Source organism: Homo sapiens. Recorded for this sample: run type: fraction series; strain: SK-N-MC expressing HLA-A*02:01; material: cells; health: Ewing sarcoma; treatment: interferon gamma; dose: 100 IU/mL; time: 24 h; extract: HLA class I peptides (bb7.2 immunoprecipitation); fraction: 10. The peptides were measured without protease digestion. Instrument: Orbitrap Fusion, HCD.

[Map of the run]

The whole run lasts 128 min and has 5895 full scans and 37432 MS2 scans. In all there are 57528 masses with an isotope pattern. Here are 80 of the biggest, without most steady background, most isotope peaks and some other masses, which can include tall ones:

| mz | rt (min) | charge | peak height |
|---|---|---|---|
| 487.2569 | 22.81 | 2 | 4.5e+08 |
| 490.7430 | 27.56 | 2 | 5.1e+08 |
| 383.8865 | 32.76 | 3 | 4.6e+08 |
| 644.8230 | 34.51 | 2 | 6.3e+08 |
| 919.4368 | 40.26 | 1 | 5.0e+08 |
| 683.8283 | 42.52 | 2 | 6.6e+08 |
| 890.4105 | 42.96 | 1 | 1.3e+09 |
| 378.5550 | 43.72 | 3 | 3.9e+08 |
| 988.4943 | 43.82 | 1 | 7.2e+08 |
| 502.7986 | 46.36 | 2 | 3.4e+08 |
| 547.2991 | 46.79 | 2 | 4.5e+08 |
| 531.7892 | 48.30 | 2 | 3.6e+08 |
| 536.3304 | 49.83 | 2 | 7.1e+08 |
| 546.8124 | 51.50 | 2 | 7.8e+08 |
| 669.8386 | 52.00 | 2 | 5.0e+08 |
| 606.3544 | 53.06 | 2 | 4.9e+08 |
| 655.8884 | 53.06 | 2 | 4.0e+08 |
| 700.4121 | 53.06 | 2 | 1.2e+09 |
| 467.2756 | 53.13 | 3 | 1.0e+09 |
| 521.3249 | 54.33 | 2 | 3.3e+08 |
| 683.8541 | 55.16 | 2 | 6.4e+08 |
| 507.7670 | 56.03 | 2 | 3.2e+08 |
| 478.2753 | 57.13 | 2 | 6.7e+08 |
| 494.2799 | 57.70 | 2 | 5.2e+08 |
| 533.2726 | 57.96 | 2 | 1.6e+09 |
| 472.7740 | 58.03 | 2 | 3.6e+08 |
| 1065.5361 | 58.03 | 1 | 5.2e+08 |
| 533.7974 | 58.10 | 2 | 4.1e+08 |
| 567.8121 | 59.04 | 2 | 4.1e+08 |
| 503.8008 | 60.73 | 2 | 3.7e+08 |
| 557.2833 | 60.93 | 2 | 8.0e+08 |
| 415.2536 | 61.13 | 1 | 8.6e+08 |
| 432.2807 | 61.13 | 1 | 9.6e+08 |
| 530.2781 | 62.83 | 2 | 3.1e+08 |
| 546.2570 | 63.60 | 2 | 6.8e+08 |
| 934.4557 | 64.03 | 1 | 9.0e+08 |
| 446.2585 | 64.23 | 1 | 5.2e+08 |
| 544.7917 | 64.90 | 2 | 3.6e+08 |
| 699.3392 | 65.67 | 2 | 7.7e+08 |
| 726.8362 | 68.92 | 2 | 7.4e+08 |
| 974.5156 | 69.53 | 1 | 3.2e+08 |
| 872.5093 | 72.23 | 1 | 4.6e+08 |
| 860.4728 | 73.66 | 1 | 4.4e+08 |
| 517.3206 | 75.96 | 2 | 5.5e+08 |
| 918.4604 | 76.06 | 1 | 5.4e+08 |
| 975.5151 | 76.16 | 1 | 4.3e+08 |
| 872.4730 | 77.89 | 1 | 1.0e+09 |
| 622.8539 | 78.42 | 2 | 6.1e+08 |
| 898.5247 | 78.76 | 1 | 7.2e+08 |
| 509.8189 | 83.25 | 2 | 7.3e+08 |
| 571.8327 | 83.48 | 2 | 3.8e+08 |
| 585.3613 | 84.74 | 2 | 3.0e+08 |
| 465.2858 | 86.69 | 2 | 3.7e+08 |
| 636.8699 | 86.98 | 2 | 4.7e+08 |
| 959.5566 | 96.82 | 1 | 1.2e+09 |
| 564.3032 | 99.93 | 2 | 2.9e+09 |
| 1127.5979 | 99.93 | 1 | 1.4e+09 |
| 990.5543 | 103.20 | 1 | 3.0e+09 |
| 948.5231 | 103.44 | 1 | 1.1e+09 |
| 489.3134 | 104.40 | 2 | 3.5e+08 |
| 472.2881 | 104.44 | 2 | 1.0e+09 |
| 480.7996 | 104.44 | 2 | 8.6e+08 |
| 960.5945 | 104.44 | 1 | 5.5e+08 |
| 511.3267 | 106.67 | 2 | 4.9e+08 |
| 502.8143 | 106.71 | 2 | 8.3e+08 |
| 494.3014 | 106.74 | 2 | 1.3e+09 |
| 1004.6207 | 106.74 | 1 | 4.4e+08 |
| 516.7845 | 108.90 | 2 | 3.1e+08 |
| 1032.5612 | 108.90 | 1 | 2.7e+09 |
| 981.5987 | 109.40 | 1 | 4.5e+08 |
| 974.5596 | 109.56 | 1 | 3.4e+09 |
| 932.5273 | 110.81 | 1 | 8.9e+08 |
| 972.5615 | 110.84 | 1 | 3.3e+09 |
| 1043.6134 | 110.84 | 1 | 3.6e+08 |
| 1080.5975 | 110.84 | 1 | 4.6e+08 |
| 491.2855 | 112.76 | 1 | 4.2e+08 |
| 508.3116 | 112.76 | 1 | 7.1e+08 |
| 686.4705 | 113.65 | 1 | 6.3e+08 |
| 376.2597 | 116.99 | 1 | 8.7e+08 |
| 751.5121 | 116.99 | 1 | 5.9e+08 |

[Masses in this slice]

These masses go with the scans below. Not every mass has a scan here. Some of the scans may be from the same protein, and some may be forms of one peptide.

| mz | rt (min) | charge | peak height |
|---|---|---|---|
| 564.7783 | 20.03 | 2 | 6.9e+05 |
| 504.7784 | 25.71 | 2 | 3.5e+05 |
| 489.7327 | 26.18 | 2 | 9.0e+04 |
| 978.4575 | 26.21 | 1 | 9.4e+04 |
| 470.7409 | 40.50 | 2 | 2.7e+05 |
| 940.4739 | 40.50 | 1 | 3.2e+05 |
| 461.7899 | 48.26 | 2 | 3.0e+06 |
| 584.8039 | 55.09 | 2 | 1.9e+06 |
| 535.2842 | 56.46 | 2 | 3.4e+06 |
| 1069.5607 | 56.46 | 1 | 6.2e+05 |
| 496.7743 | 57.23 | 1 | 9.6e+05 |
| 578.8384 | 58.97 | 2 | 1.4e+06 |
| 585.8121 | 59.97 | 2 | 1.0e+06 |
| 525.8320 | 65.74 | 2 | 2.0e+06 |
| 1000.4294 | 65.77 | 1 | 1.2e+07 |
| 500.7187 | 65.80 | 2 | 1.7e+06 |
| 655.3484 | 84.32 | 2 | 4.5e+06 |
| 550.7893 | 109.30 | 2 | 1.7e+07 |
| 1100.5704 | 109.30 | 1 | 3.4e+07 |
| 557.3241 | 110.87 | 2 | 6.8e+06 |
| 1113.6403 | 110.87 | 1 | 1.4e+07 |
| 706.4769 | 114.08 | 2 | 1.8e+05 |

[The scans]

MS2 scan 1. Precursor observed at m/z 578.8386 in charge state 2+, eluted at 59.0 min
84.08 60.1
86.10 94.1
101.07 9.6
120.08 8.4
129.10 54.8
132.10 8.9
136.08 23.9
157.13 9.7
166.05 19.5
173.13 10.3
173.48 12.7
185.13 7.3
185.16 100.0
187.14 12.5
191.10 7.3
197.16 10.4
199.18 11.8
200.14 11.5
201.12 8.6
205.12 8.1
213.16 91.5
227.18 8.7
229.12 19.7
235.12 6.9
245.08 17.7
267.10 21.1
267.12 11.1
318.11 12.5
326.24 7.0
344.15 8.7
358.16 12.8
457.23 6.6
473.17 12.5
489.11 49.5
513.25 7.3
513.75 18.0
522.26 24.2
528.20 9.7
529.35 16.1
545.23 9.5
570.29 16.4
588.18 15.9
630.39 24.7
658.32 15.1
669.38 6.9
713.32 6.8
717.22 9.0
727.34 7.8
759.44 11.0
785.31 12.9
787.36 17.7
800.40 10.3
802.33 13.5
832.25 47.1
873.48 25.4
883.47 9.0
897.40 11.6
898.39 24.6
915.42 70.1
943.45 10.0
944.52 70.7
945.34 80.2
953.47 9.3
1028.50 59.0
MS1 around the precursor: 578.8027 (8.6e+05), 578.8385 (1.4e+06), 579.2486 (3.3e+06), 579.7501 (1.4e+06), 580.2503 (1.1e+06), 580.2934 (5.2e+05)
What each peak is:
- 132.10: y1
- 529.35: y5
- 630.39: y6
- 759.44: y7
- 873.48: y8
- 944.52: y9
- 213.16: b2
- 185.16: a2
- 86.10: Imm-L/I
Peptide: VLANETGLARL (0.99)

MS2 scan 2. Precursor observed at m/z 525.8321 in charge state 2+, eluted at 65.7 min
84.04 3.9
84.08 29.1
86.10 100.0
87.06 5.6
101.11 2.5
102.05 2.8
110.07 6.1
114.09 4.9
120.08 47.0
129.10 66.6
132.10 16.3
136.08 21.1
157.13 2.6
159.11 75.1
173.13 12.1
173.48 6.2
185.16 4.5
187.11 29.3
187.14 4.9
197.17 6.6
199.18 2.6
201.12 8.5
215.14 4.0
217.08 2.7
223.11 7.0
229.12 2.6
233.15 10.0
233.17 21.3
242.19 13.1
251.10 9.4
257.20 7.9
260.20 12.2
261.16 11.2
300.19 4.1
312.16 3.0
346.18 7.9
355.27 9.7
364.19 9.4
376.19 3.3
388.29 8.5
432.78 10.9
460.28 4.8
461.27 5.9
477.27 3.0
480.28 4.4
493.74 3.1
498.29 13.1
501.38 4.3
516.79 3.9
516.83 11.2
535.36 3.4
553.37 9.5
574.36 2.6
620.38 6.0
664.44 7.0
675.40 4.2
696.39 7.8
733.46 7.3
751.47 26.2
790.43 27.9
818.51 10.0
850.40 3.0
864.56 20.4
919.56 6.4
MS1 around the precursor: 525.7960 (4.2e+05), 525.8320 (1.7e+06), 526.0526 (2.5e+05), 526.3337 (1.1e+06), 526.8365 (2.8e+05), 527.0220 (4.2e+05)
What each peak is:
- 132.10: y1
- 233.15: y2
- 498.29: y5
- 696.39: y7
- 242.19: b2
- 355.27: b3
- 553.37: b5
- 818.51: b8
- 919.56: b9
- 460.28: b9^2
- 114.09: y1-H2O
- 215.14: y2-H2O
- 480.28: y5-H2O
- 535.36: b5-H2O
- 101.11: a1
- 516.83: parent-H2O^2
- 84.08: Imm-K-NH3
- 86.10: Imm-L/I
Peptide: KILPTPPATL (0.95)
Another precursor seems to contribute: SVISYLKKL, 2+, precursor 525.83. Ions: b2 187.11, y2 260.20, b3 300.19, y3 388.29, y4 501.38, y5 664.44, y6 751.47, y7 864.56

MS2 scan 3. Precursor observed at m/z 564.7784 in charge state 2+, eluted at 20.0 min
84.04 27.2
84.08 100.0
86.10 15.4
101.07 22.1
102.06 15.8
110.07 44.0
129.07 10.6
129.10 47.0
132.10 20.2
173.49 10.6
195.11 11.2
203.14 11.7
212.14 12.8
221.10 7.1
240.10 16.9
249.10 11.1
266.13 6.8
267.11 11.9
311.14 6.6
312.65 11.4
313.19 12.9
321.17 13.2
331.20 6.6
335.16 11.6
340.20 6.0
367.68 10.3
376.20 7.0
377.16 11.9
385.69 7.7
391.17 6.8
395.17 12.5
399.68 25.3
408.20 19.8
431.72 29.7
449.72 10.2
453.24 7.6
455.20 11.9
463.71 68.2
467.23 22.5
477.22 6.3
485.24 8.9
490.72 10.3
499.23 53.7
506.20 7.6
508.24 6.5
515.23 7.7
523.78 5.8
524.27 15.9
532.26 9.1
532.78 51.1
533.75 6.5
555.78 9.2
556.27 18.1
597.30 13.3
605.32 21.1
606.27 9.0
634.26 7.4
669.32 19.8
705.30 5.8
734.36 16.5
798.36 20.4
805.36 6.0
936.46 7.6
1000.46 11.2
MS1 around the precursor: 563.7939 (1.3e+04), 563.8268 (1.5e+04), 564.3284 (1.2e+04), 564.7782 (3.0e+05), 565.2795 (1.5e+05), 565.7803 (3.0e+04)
What each peak is:
- 132.10: y1
- 203.14: y2
- 331.20: y3
- 597.30: y5
- 1000.46: y8
- 532.26: b4
- 669.32: b5
- 335.16: b5^2
- 798.36: b6
- 399.68: b6^2
- 463.71: b7^2
- 499.23: b8^2
- 313.19: y3-H2O
- 936.46: y8-CH4SO
- 212.14: b2-CH4SO
- 340.20: b3-CH4SO
- 515.23: b4-NH3
- 605.32: b5-CH4SO
- 734.36: b6-CH4SO
- 391.17: b6-NH3^2
- 455.20: b7-NH3^2
- 490.72: b8-NH3^2
- 532.78: parent-CH4SO^2
- 555.78: parent-H2O^2
- 556.27: parent-NH3^2
- 377.16: internal QHE-H2O
- 395.17: internal QHE
- 84.04: Imm-E-H2O
- 84.08: Imm-K-NH3
- 86.10: Imm-L/I
- 101.07: Imm-Q
- 102.06: Imm-E
- 110.07: Imm-H
Peptide: KM(ox)QQHEQAL (0.99)

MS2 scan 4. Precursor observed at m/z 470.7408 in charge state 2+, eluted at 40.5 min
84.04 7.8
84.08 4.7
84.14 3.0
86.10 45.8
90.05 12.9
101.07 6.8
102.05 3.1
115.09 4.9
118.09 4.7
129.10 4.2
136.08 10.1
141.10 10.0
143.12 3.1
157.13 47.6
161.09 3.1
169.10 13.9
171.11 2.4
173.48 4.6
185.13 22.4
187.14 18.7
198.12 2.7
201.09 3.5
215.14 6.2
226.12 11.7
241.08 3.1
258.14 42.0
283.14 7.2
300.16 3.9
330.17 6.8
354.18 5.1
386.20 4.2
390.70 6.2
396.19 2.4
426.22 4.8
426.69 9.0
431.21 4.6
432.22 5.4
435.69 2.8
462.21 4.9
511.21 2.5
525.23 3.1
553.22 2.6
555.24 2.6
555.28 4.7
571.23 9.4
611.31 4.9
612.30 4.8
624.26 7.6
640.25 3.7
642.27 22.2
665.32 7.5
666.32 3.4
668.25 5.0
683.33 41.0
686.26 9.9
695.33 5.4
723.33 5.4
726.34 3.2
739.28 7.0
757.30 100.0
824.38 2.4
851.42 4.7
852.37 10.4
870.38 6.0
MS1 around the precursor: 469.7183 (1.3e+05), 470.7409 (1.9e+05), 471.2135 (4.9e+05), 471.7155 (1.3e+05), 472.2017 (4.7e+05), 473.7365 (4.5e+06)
What each peak is:
- 118.09: y1
- 386.20: y4
- 611.31: y6
- 215.14: b2
- 330.17: b3
- 555.28: b5
- 612.30: b6
- 726.34: b7
- 187.14: a2
- 84.04: Imm-Q-NH3
- 86.10: Imm-L/I
- 101.07: Imm-Q
Peptide: TIDPQGNPV (0.99)

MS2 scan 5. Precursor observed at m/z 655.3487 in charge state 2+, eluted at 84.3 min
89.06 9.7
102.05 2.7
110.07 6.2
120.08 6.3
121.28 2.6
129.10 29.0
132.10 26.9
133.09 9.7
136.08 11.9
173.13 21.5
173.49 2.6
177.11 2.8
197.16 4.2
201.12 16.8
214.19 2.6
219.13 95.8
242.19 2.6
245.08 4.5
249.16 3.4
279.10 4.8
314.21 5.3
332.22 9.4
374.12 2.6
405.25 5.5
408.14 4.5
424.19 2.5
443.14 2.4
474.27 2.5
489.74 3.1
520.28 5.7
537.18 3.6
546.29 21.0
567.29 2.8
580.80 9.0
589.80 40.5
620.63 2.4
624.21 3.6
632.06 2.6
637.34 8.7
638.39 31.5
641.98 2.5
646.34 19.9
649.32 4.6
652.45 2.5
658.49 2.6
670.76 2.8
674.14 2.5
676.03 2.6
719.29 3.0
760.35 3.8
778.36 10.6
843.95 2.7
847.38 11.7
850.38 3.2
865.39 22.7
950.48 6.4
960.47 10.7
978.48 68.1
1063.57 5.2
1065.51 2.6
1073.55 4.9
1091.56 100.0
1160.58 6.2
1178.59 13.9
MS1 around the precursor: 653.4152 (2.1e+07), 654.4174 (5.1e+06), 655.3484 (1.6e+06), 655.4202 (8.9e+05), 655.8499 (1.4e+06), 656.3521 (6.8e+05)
What each peak is:
- 132.10: y1
- 219.13: y2
- 332.22: y3
- 242.19: b2
- 405.25: b3
- 520.28: b4
- 649.32: b5
- 778.36: b6
- 865.39: b7
- 978.48: b8
- 489.74: b8^2
- 1091.56: b9
- 546.29: b9^2
- 1178.59: b10
- 589.80: b10^2
- 201.12: y2-H2O
- 314.21: y3-H2O
- 760.35: b6-H2O
- 847.38: b7-H2O
- 424.19: b7-H2O^2
- 960.47: b8-H2O
- 1073.55: b9-H2O
- 1160.58: b10-H2O
- 580.80: b10-H2O^2
- 214.19: a2
- 950.48: a8
- 1063.57: a9
- 646.34: parent-H2O^2
- 245.08: internal DE
- 279.10: internal YD
- 374.12: internal DEE
- 408.14: internal YDE
- 537.18: internal YDEE
- 102.05: Imm-E
- 136.08: Imm-Y
Peptide: KLYDEESLLSL (0.99)

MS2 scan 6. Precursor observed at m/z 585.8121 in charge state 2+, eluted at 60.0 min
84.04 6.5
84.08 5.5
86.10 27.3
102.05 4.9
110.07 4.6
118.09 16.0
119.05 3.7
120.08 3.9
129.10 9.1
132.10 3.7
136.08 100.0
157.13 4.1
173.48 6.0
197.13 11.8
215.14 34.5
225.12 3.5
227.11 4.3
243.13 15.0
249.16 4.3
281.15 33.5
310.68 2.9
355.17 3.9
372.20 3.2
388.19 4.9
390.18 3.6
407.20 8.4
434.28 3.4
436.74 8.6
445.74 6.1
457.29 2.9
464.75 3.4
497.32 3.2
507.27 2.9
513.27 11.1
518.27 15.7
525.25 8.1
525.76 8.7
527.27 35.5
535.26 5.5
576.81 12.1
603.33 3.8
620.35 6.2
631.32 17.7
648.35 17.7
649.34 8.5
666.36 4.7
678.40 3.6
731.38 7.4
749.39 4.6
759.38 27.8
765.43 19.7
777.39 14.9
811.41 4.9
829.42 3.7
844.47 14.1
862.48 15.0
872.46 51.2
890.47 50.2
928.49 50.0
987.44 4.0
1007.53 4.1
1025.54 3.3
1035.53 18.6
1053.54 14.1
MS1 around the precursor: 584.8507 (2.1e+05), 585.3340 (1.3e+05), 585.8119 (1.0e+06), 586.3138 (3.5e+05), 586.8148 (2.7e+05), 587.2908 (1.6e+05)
What each peak is:
- 118.09: y1
- 281.15: y2
- 678.40: y5
- 765.43: y6
- 928.49: y7
- 464.75: y7^2
- 243.13: b2
- 649.34: b5
- 777.39: b6
- 890.47: b7
- 445.74: b7^2
- 1053.54: b8
- 527.27: b8^2
- 225.12: b2-H2O
- 388.19: b3-H2O
- 631.32: b5-H2O
- 759.38: b6-H2O
- 872.46: b7-H2O
- 436.74: b7-H2O^2
- 1035.53: b8-H2O
- 518.27: b8-H2O^2
- 102.05: a1
- 215.14: a2
- 749.39: a6
- 862.48: a7
- 1025.54: a8
- 576.81: parent-H2O^2
- 372.20: internal SRQ
- 407.20: internal YSR
- 535.26: internal YSRQ
- 84.04: Imm-E-H2O
- 86.10: Imm-L/I
- 136.08: Imm-Y
Peptide: ELYSRQLYV (0.99)

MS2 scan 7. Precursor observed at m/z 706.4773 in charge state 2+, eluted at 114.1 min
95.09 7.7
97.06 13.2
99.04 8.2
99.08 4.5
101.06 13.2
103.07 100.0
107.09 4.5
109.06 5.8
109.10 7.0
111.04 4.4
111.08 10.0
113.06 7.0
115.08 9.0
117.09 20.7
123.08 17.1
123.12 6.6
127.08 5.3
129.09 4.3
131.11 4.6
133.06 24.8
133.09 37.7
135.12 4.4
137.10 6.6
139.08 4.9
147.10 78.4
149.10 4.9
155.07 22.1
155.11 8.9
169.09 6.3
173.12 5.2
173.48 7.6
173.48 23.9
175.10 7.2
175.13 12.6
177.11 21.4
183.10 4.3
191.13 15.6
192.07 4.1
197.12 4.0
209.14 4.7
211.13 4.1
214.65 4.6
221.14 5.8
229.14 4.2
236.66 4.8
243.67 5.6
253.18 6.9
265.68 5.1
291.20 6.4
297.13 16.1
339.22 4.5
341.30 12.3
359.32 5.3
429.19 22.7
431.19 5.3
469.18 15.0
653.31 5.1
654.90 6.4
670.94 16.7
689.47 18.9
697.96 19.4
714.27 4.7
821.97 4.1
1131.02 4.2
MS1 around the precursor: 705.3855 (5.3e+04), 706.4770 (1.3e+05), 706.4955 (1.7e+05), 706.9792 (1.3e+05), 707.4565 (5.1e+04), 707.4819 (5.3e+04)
What each peak is: nothing assigned
Peptide: no peptide assigned

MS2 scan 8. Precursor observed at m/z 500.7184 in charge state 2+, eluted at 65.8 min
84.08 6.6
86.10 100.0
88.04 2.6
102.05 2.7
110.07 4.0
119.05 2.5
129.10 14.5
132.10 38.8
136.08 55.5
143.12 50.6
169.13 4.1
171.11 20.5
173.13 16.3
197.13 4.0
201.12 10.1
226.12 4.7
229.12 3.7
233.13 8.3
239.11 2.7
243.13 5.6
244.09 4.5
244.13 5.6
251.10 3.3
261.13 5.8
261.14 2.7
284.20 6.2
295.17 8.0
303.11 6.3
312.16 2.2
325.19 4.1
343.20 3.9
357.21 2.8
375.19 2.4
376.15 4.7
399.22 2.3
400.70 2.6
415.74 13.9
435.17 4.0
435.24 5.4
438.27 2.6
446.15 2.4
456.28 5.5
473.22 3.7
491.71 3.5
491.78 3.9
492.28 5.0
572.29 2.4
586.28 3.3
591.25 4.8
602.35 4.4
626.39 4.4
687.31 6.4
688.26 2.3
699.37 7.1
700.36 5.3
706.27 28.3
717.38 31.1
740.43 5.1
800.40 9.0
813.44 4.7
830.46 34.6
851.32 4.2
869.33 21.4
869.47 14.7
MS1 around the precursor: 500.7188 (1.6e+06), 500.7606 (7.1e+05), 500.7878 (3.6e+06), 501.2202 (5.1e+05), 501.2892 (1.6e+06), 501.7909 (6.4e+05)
What each peak is:
- 132.10: y1
- 295.17: y2
- 261.13: b2
- 376.15: b3
- 591.25: b6
- 706.27: b7
- 869.33: b8
- 197.13: b2-CH4SO
- 312.16: b3-CH4SO
- 688.26: b7-H2O
- 851.32: b8-H2O
- 233.13: a2
- 491.71: parent-H2O^2
- 201.12: internal LD-CO
- 229.12: internal LD
- 244.09: internal GAD
- 86.10: Imm-L/I
- 88.04: Imm-D
- 136.08: Imm-Y
Peptide: M(ox)LDSGADYL (0.99)
Another precursor seems to contribute: GLIDKVNEL, 2+, precursor 500.79. Ions: b2 171.11, y2 261.14, b3 284.20, y3 375.19, b4 399.22, y5 602.35, b6 626.39, y6 717.38, b7 740.43, y7 830.46, b8 869.47

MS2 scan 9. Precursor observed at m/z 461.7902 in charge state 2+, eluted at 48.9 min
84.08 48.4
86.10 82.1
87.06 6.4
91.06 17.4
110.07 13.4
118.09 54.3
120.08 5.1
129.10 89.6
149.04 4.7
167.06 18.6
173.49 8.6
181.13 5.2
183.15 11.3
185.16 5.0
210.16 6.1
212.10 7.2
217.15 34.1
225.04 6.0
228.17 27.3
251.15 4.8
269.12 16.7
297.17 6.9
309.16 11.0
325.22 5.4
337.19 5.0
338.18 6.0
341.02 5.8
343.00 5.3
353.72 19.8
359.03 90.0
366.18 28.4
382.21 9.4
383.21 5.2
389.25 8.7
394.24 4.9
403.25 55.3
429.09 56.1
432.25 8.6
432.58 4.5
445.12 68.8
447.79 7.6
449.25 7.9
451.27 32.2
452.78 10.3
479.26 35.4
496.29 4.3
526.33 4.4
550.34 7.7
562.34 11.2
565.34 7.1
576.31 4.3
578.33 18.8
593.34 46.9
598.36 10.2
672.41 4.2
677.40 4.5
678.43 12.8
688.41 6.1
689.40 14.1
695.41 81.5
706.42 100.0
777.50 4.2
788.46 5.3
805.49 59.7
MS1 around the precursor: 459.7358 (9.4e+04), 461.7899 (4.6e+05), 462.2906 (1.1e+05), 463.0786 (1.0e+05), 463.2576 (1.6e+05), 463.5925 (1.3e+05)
What each peak is:
- 118.09: y1
- 217.15: y2
- 598.36: y6
- 695.41: y7
- 228.17: b2
- 325.22: b3
- 593.34: b6
- 297.17: b6^2
- 706.42: b7
- 353.72: b7^2
- 805.49: b8
- 403.25: b8^2
- 210.16: b2-H2O
- 576.31: b6-NH3
- 688.41: b7-H2O
- 689.40: b7-NH3
- 788.46: b8-NH3
- 394.24: b8-H2O^2
- 565.34: a6
- 678.43: a7
- 777.50: a8
- 452.78: parent-H2O^2
- 212.10: internal PN
- 269.12: internal PNG
- 309.16: internal PPN
- 366.18: internal PPNG
- 382.21: internal PNGL
- 479.26: internal PPNGL
- 578.33: internal PPNGLV
- 84.08: Imm-K-NH3
- 86.10: Imm-L/I
- 87.06: Imm-N
Peptide: KVPPNGLVV (0.99)

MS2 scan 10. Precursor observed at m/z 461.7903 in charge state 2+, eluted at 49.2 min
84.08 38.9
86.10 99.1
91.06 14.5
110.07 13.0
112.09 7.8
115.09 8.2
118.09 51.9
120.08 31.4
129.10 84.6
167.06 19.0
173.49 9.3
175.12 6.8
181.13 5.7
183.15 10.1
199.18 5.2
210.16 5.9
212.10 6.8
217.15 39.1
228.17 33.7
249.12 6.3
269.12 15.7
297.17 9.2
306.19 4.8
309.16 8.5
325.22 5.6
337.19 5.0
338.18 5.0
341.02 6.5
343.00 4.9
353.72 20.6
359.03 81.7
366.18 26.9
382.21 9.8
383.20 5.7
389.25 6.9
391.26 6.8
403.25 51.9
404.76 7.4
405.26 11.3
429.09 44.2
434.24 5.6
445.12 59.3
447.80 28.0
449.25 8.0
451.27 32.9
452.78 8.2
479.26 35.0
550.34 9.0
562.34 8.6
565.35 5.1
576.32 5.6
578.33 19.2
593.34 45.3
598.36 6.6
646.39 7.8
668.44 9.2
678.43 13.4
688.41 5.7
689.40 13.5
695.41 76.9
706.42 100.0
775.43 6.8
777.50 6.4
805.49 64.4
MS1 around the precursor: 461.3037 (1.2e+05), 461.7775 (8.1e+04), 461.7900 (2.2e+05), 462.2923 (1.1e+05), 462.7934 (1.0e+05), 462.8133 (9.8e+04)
Same precursor as scan 9 and at about the same time. Shared peaks include that scan's b7, b7^2, b8, b8^2, y1, y2, y6 and y7.
What each peak is:
- 118.09: y1
- 217.15: y2
- 598.36: y6
- 695.41: y7
- 228.17: b2
- 325.22: b3
- 593.34: b6
- 297.17: b6^2
- 706.42: b7
- 353.72: b7^2
- 805.49: b8
- 403.25: b8^2
- 210.16: b2-H2O
- 576.32: b6-NH3
- 688.41: b7-H2O
- 689.40: b7-NH3
- 565.35: a6
- 678.43: a7
- 777.50: a8
- 452.78: parent-H2O^2
- 212.10: internal PN
- 269.12: internal PNG
- 309.16: internal PPN
- 366.18: internal PPNG
- 382.21: internal PNGL
- 479.26: internal PPNGL
- 578.33: internal PPNGLV
- 84.08: Imm-K-NH3
- 86.10: Imm-L/I
Peptide: KVPPNGLVV (0.99)

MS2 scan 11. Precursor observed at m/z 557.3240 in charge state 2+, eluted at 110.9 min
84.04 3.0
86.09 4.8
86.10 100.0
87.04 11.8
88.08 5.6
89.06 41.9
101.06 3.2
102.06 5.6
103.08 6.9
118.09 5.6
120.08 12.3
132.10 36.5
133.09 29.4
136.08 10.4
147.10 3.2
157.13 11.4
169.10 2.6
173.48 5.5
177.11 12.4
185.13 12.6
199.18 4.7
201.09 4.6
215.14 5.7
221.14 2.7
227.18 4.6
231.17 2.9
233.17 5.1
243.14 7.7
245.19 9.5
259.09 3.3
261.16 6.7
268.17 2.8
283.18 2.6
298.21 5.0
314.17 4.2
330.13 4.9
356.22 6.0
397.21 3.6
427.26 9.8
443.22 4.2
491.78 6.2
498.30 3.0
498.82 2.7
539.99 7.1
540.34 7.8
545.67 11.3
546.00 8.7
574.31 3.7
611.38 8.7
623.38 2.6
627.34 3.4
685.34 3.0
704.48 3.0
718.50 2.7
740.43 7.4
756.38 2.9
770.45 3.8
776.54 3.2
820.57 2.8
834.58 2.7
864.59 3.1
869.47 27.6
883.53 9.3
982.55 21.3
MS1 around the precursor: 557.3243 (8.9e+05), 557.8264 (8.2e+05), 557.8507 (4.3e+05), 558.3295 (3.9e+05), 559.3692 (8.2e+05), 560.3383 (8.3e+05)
What each peak is:
- 132.10: y1
- 245.19: y2
- 574.31: y5
- 185.13: b2
- 298.21: b3
- 427.26: b4
- 540.34: b5
- 611.38: b6
- 740.43: b7
- 869.47: b8
- 982.55: b9
- 227.18: y2-H2O
- 356.22: y3-H2O
- 157.13: a2
- 201.09: internal AE
- 215.14: internal LE-CO
- 243.14: internal LE
- 259.09: internal EE
- 314.17: internal ELA
- 330.13: internal AEE
- 443.22: internal ELAE
- 84.04: Imm-E-H2O
- 86.10: Imm-L/I
- 102.06: Imm-E
Peptide: ALLELAEELL (0.99)

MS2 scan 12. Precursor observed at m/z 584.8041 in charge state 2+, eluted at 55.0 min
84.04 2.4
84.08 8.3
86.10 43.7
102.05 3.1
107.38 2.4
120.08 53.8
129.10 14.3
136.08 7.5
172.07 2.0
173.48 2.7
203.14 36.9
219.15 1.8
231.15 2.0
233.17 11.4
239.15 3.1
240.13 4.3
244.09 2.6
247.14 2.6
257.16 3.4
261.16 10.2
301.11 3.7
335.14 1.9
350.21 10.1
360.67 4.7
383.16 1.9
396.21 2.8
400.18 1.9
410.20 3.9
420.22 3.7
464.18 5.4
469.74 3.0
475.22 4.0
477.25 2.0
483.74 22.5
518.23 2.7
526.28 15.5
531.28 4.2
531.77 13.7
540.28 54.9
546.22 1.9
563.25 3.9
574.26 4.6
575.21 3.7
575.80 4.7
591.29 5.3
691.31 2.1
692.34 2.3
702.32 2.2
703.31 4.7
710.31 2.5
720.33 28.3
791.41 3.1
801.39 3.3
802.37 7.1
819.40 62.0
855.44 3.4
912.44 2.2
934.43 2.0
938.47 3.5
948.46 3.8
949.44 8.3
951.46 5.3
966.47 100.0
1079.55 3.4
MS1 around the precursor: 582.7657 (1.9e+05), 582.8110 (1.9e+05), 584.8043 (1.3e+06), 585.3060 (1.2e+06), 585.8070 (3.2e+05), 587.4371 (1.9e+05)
What each peak is:
- 203.14: y2
- 350.21: y3
- 912.44: y8
- 257.16: b2
- 420.22: b3
- 477.25: b4
- 591.29: b5
- 720.33: b6
- 360.67: b6^2
- 819.40: b7
- 410.20: b7^2
- 966.47: b8
- 483.74: b8^2
- 1079.55: b9
- 540.28: b9^2
- 239.15: b2-H2O
- 240.13: b2-NH3
- 574.26: b5-NH3
- 702.32: b6-H2O
- 703.31: b6-NH3
- 801.39: b7-H2O
- 802.37: b7-NH3
- 948.46: b8-H2O
- 949.44: b8-NH3
- 475.22: b8-NH3^2
- 531.28: b9-H2O^2
- 531.77: b9-NH3^2
- 692.34: a6
- 791.41: a7
- 938.47: a8
- 575.80: parent-H2O^2
- 172.07: internal GN
- 219.15: internal VF-CO
- 233.17: internal FL-CO
- 244.09: internal NE
- 247.14: internal VF
- 261.16: internal FL
- 301.11: internal GNE
- 335.14: internal YGN
- 400.18: internal GNEV
- 464.18: internal YGNE
- 84.04: Imm-E-H2O
- 84.08: Imm-K-NH3
- 86.10: Imm-L/I
- 102.05: Imm-E
- 120.08: Imm-F
- 136.08: Imm-Y
Peptide: KQYGNEVFLA (0.99)

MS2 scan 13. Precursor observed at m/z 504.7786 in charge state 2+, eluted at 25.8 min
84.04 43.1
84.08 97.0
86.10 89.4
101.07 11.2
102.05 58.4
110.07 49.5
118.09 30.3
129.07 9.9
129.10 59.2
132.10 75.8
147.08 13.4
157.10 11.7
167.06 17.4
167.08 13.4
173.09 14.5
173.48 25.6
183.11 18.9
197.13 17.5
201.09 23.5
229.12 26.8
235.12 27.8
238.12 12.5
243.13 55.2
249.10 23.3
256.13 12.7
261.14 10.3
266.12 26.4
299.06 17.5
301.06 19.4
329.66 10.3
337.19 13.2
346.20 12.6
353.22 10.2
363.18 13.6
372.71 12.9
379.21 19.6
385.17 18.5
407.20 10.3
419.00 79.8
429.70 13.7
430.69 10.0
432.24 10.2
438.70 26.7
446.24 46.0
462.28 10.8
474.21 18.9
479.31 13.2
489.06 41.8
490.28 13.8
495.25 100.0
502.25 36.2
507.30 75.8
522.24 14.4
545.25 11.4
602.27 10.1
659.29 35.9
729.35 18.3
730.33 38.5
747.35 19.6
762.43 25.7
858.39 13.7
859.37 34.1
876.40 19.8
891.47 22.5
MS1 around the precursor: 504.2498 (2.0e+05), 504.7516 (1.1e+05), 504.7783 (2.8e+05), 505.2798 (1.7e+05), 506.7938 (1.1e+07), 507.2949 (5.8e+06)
What each peak is:
- 118.09: y1
- 502.25: y5
- 507.30: b4
- 346.20: b6^2
- 762.43: b7
- 891.47: b8
- 446.24: b8^2
- 229.12: y2-H2O
- 353.22: b3-NH3
- 490.28: b4-NH3
- 337.19: b6-H2O^2
- 372.71: b7-H2O^2
- 479.31: a4
- 238.12: internal PSA-H2O
- 256.13: internal PSA
- 363.18: internal QHP
- 379.21: internal LQH
- 385.17: internal PSAE
- 84.04: Imm-E-H2O
- 84.08: Imm-K-NH3
- 86.10: Imm-L/I
- 101.07: Imm-Q
- 102.05: Imm-E
- 110.07: Imm-H
Peptide: KLQHPSAEV (0.98)

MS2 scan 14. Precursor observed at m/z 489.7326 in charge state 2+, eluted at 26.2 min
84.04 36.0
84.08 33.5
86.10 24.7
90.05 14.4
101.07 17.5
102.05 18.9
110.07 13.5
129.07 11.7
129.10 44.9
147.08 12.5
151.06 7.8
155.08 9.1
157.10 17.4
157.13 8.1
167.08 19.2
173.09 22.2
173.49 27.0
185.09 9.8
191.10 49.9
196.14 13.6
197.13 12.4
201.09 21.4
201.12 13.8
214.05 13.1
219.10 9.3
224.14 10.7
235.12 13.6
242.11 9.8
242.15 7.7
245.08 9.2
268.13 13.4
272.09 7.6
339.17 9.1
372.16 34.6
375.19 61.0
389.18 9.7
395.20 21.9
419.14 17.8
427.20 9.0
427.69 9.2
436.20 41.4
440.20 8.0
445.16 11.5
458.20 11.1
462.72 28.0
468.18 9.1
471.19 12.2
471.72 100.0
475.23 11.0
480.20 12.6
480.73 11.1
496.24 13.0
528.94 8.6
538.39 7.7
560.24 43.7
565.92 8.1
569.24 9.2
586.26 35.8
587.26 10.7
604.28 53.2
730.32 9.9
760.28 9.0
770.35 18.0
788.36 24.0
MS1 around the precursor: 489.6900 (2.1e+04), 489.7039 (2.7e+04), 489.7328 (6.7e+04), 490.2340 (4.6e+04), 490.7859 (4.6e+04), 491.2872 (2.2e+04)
What each peak is:
- 90.05: y1
- 191.10: y2
- 375.19: y4
- 242.15: b2
- 389.18: b3
- 604.28: b5
- 788.36: b7
- 173.09: y2-H2O
- 224.14: b2-H2O
- 372.16: b3-NH3
- 458.20: b4-H2O
- 586.26: b5-H2O
- 770.35: b7-H2O
- 101.07: a1
- 480.73: parent-H2O^2
- 84.04: Imm-Q-NH3
- 86.10: Imm-L/I
Peptide: QLM(ox)SQPSTA (0.99)

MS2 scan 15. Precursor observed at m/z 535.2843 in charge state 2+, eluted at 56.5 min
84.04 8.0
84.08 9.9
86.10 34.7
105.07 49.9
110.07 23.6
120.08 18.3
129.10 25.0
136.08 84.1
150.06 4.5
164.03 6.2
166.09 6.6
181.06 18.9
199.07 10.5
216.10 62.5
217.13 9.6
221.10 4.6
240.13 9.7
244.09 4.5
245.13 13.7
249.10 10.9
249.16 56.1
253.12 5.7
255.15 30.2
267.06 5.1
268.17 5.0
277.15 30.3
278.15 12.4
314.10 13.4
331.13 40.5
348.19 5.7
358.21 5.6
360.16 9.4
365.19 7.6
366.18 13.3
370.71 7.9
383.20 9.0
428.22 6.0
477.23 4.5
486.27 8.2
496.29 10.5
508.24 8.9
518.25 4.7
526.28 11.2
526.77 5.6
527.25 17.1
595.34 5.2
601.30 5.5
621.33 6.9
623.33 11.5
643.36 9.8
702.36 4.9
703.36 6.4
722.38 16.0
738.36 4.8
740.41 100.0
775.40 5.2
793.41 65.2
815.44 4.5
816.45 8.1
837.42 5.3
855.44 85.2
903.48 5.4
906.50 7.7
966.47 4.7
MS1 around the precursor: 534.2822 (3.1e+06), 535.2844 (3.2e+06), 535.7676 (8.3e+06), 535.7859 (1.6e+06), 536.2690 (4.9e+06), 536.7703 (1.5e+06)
What each peak is:
- 150.06: y1
- 278.15: y2
- 508.24: y4
- 621.33: y5
- 722.38: y6
- 793.41: y7
- 906.50: y8
- 277.15: b2
- 348.19: b3
- 775.40: y7-H2O
- 903.48: b8-NH3
- 249.16: a2
- 526.28: parent-H2O^2
- 526.77: parent-NH3^2
- 84.04: Imm-E-H2O
- 84.08: Imm-K-NH3
- 86.10: Imm-L/I
- 136.08: Imm-Y
Peptide: YLATLTEKM (0.99)
Another precursor seems to contribute: SQDPFLQHV, 2+, precursor 535.77. Ions: b2 216.10, y2 255.15, b3 331.13, y3 383.20, y4 496.29, y5 643.36, y6 740.41, y7 855.44

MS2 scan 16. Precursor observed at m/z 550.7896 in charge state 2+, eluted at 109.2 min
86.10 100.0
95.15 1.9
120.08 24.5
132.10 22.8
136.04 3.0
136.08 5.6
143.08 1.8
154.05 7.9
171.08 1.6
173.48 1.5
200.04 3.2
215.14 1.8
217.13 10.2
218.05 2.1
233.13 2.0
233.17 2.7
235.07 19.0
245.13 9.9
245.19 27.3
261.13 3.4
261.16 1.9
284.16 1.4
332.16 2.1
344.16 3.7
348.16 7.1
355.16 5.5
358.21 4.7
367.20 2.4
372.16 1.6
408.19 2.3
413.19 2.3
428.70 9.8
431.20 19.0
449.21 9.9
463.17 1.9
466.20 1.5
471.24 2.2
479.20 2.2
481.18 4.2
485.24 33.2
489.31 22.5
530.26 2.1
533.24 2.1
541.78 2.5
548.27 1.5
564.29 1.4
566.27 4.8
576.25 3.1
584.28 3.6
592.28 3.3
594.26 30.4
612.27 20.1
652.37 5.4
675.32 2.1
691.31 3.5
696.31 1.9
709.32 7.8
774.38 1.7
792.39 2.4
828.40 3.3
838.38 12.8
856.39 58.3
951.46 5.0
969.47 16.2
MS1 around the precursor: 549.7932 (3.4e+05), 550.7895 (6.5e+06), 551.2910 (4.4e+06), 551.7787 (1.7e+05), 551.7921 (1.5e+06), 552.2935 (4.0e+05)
What each peak is:
- 132.10: y1
- 245.19: y2
- 489.31: y4
- 652.37: y5
- 235.07: b2
- 348.16: b3
- 449.21: b4
- 612.27: b5
- 709.32: b6
- 856.39: b7
- 969.47: b8
- 171.08: b2-CH4SO
- 284.16: b3-CH4SO
- 431.20: b4-H2O
- 548.27: b5-CH4SO
- 594.26: b5-H2O
- 691.31: b6-H2O
- 792.39: b7-CH4SO
- 838.38: b7-H2O
- 951.46: b8-H2O
- 584.28: a5
- 828.40: a7
- 541.78: parent-H2O^2
- 215.14: internal LT
- 217.13: internal PF-CO
- 233.13: internal M(ox)L-CO
- 233.17: internal FL-CO
- 245.13: internal PF
- 261.13: internal M(ox)L
- 261.16: internal FL
- 358.21: internal PFL
- 408.19: internal YPF
- 86.10: Imm-L/I
- 120.08: Imm-F
- 136.08: Imm-Y
Peptide: SM(ox)LTYPFLL (0.99)

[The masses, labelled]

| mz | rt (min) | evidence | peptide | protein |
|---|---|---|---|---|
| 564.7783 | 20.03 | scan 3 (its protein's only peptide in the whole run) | KM(ox)QQHEQAL | STUB1 (rests on one peptide) |
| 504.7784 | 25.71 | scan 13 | KLQHPSAEV | HEATR3 |
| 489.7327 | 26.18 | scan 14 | QLM(ox)SQPSTA | IKBKB |
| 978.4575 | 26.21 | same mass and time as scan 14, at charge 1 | QLM(ox)SQPSTA | IKBKB |
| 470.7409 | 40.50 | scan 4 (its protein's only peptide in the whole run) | TIDPQGNPV | LRRC49 (rests on one peptide) |
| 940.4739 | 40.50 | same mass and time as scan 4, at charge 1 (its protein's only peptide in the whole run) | TIDPQGNPV | LRRC49 (rests on one peptide) |
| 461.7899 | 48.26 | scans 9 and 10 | KVPPNGLVV | ETF1 |
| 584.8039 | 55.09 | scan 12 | KQYGNEVFLA | CCT8 |
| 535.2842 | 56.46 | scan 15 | YLATLTEKM | RFWD3 |
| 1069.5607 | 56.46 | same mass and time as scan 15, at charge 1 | YLATLTEKM | RFWD3 |
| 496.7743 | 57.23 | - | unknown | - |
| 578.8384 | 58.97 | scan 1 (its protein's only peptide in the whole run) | VLANETGLARL | CREBZF (rests on one peptide) |
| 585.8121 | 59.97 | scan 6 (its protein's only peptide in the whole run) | ELYSRQLYV | UBA7 (rests on one peptide) |
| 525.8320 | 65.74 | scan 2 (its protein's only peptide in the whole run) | KILPTPPATL | PPIP5K2 (rests on one peptide) |
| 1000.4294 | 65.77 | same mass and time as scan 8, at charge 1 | M(ox)LDSGADYL | RPE (or a close relative) |
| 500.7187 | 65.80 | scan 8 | M(ox)LDSGADYL | RPE (or a close relative) |
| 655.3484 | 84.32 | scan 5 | KLYDEESLLSL | CHD8 |
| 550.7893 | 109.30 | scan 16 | SM(ox)LTYPFLL | MTCH1 |
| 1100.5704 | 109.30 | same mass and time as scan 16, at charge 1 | SM(ox)LTYPFLL | MTCH1 |
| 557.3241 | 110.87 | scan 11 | ALLELAEELL | CCT8 |
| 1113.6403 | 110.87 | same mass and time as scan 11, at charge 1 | ALLELAEELL | CCT8 |
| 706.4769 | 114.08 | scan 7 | unknown | - |

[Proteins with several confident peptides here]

- Scans 11 and 12: 2 peptides of T-complex protein 1 subunit theta (CCT8, P50990). These scans cover residues 110-119 and 171-180 of its 548 residues.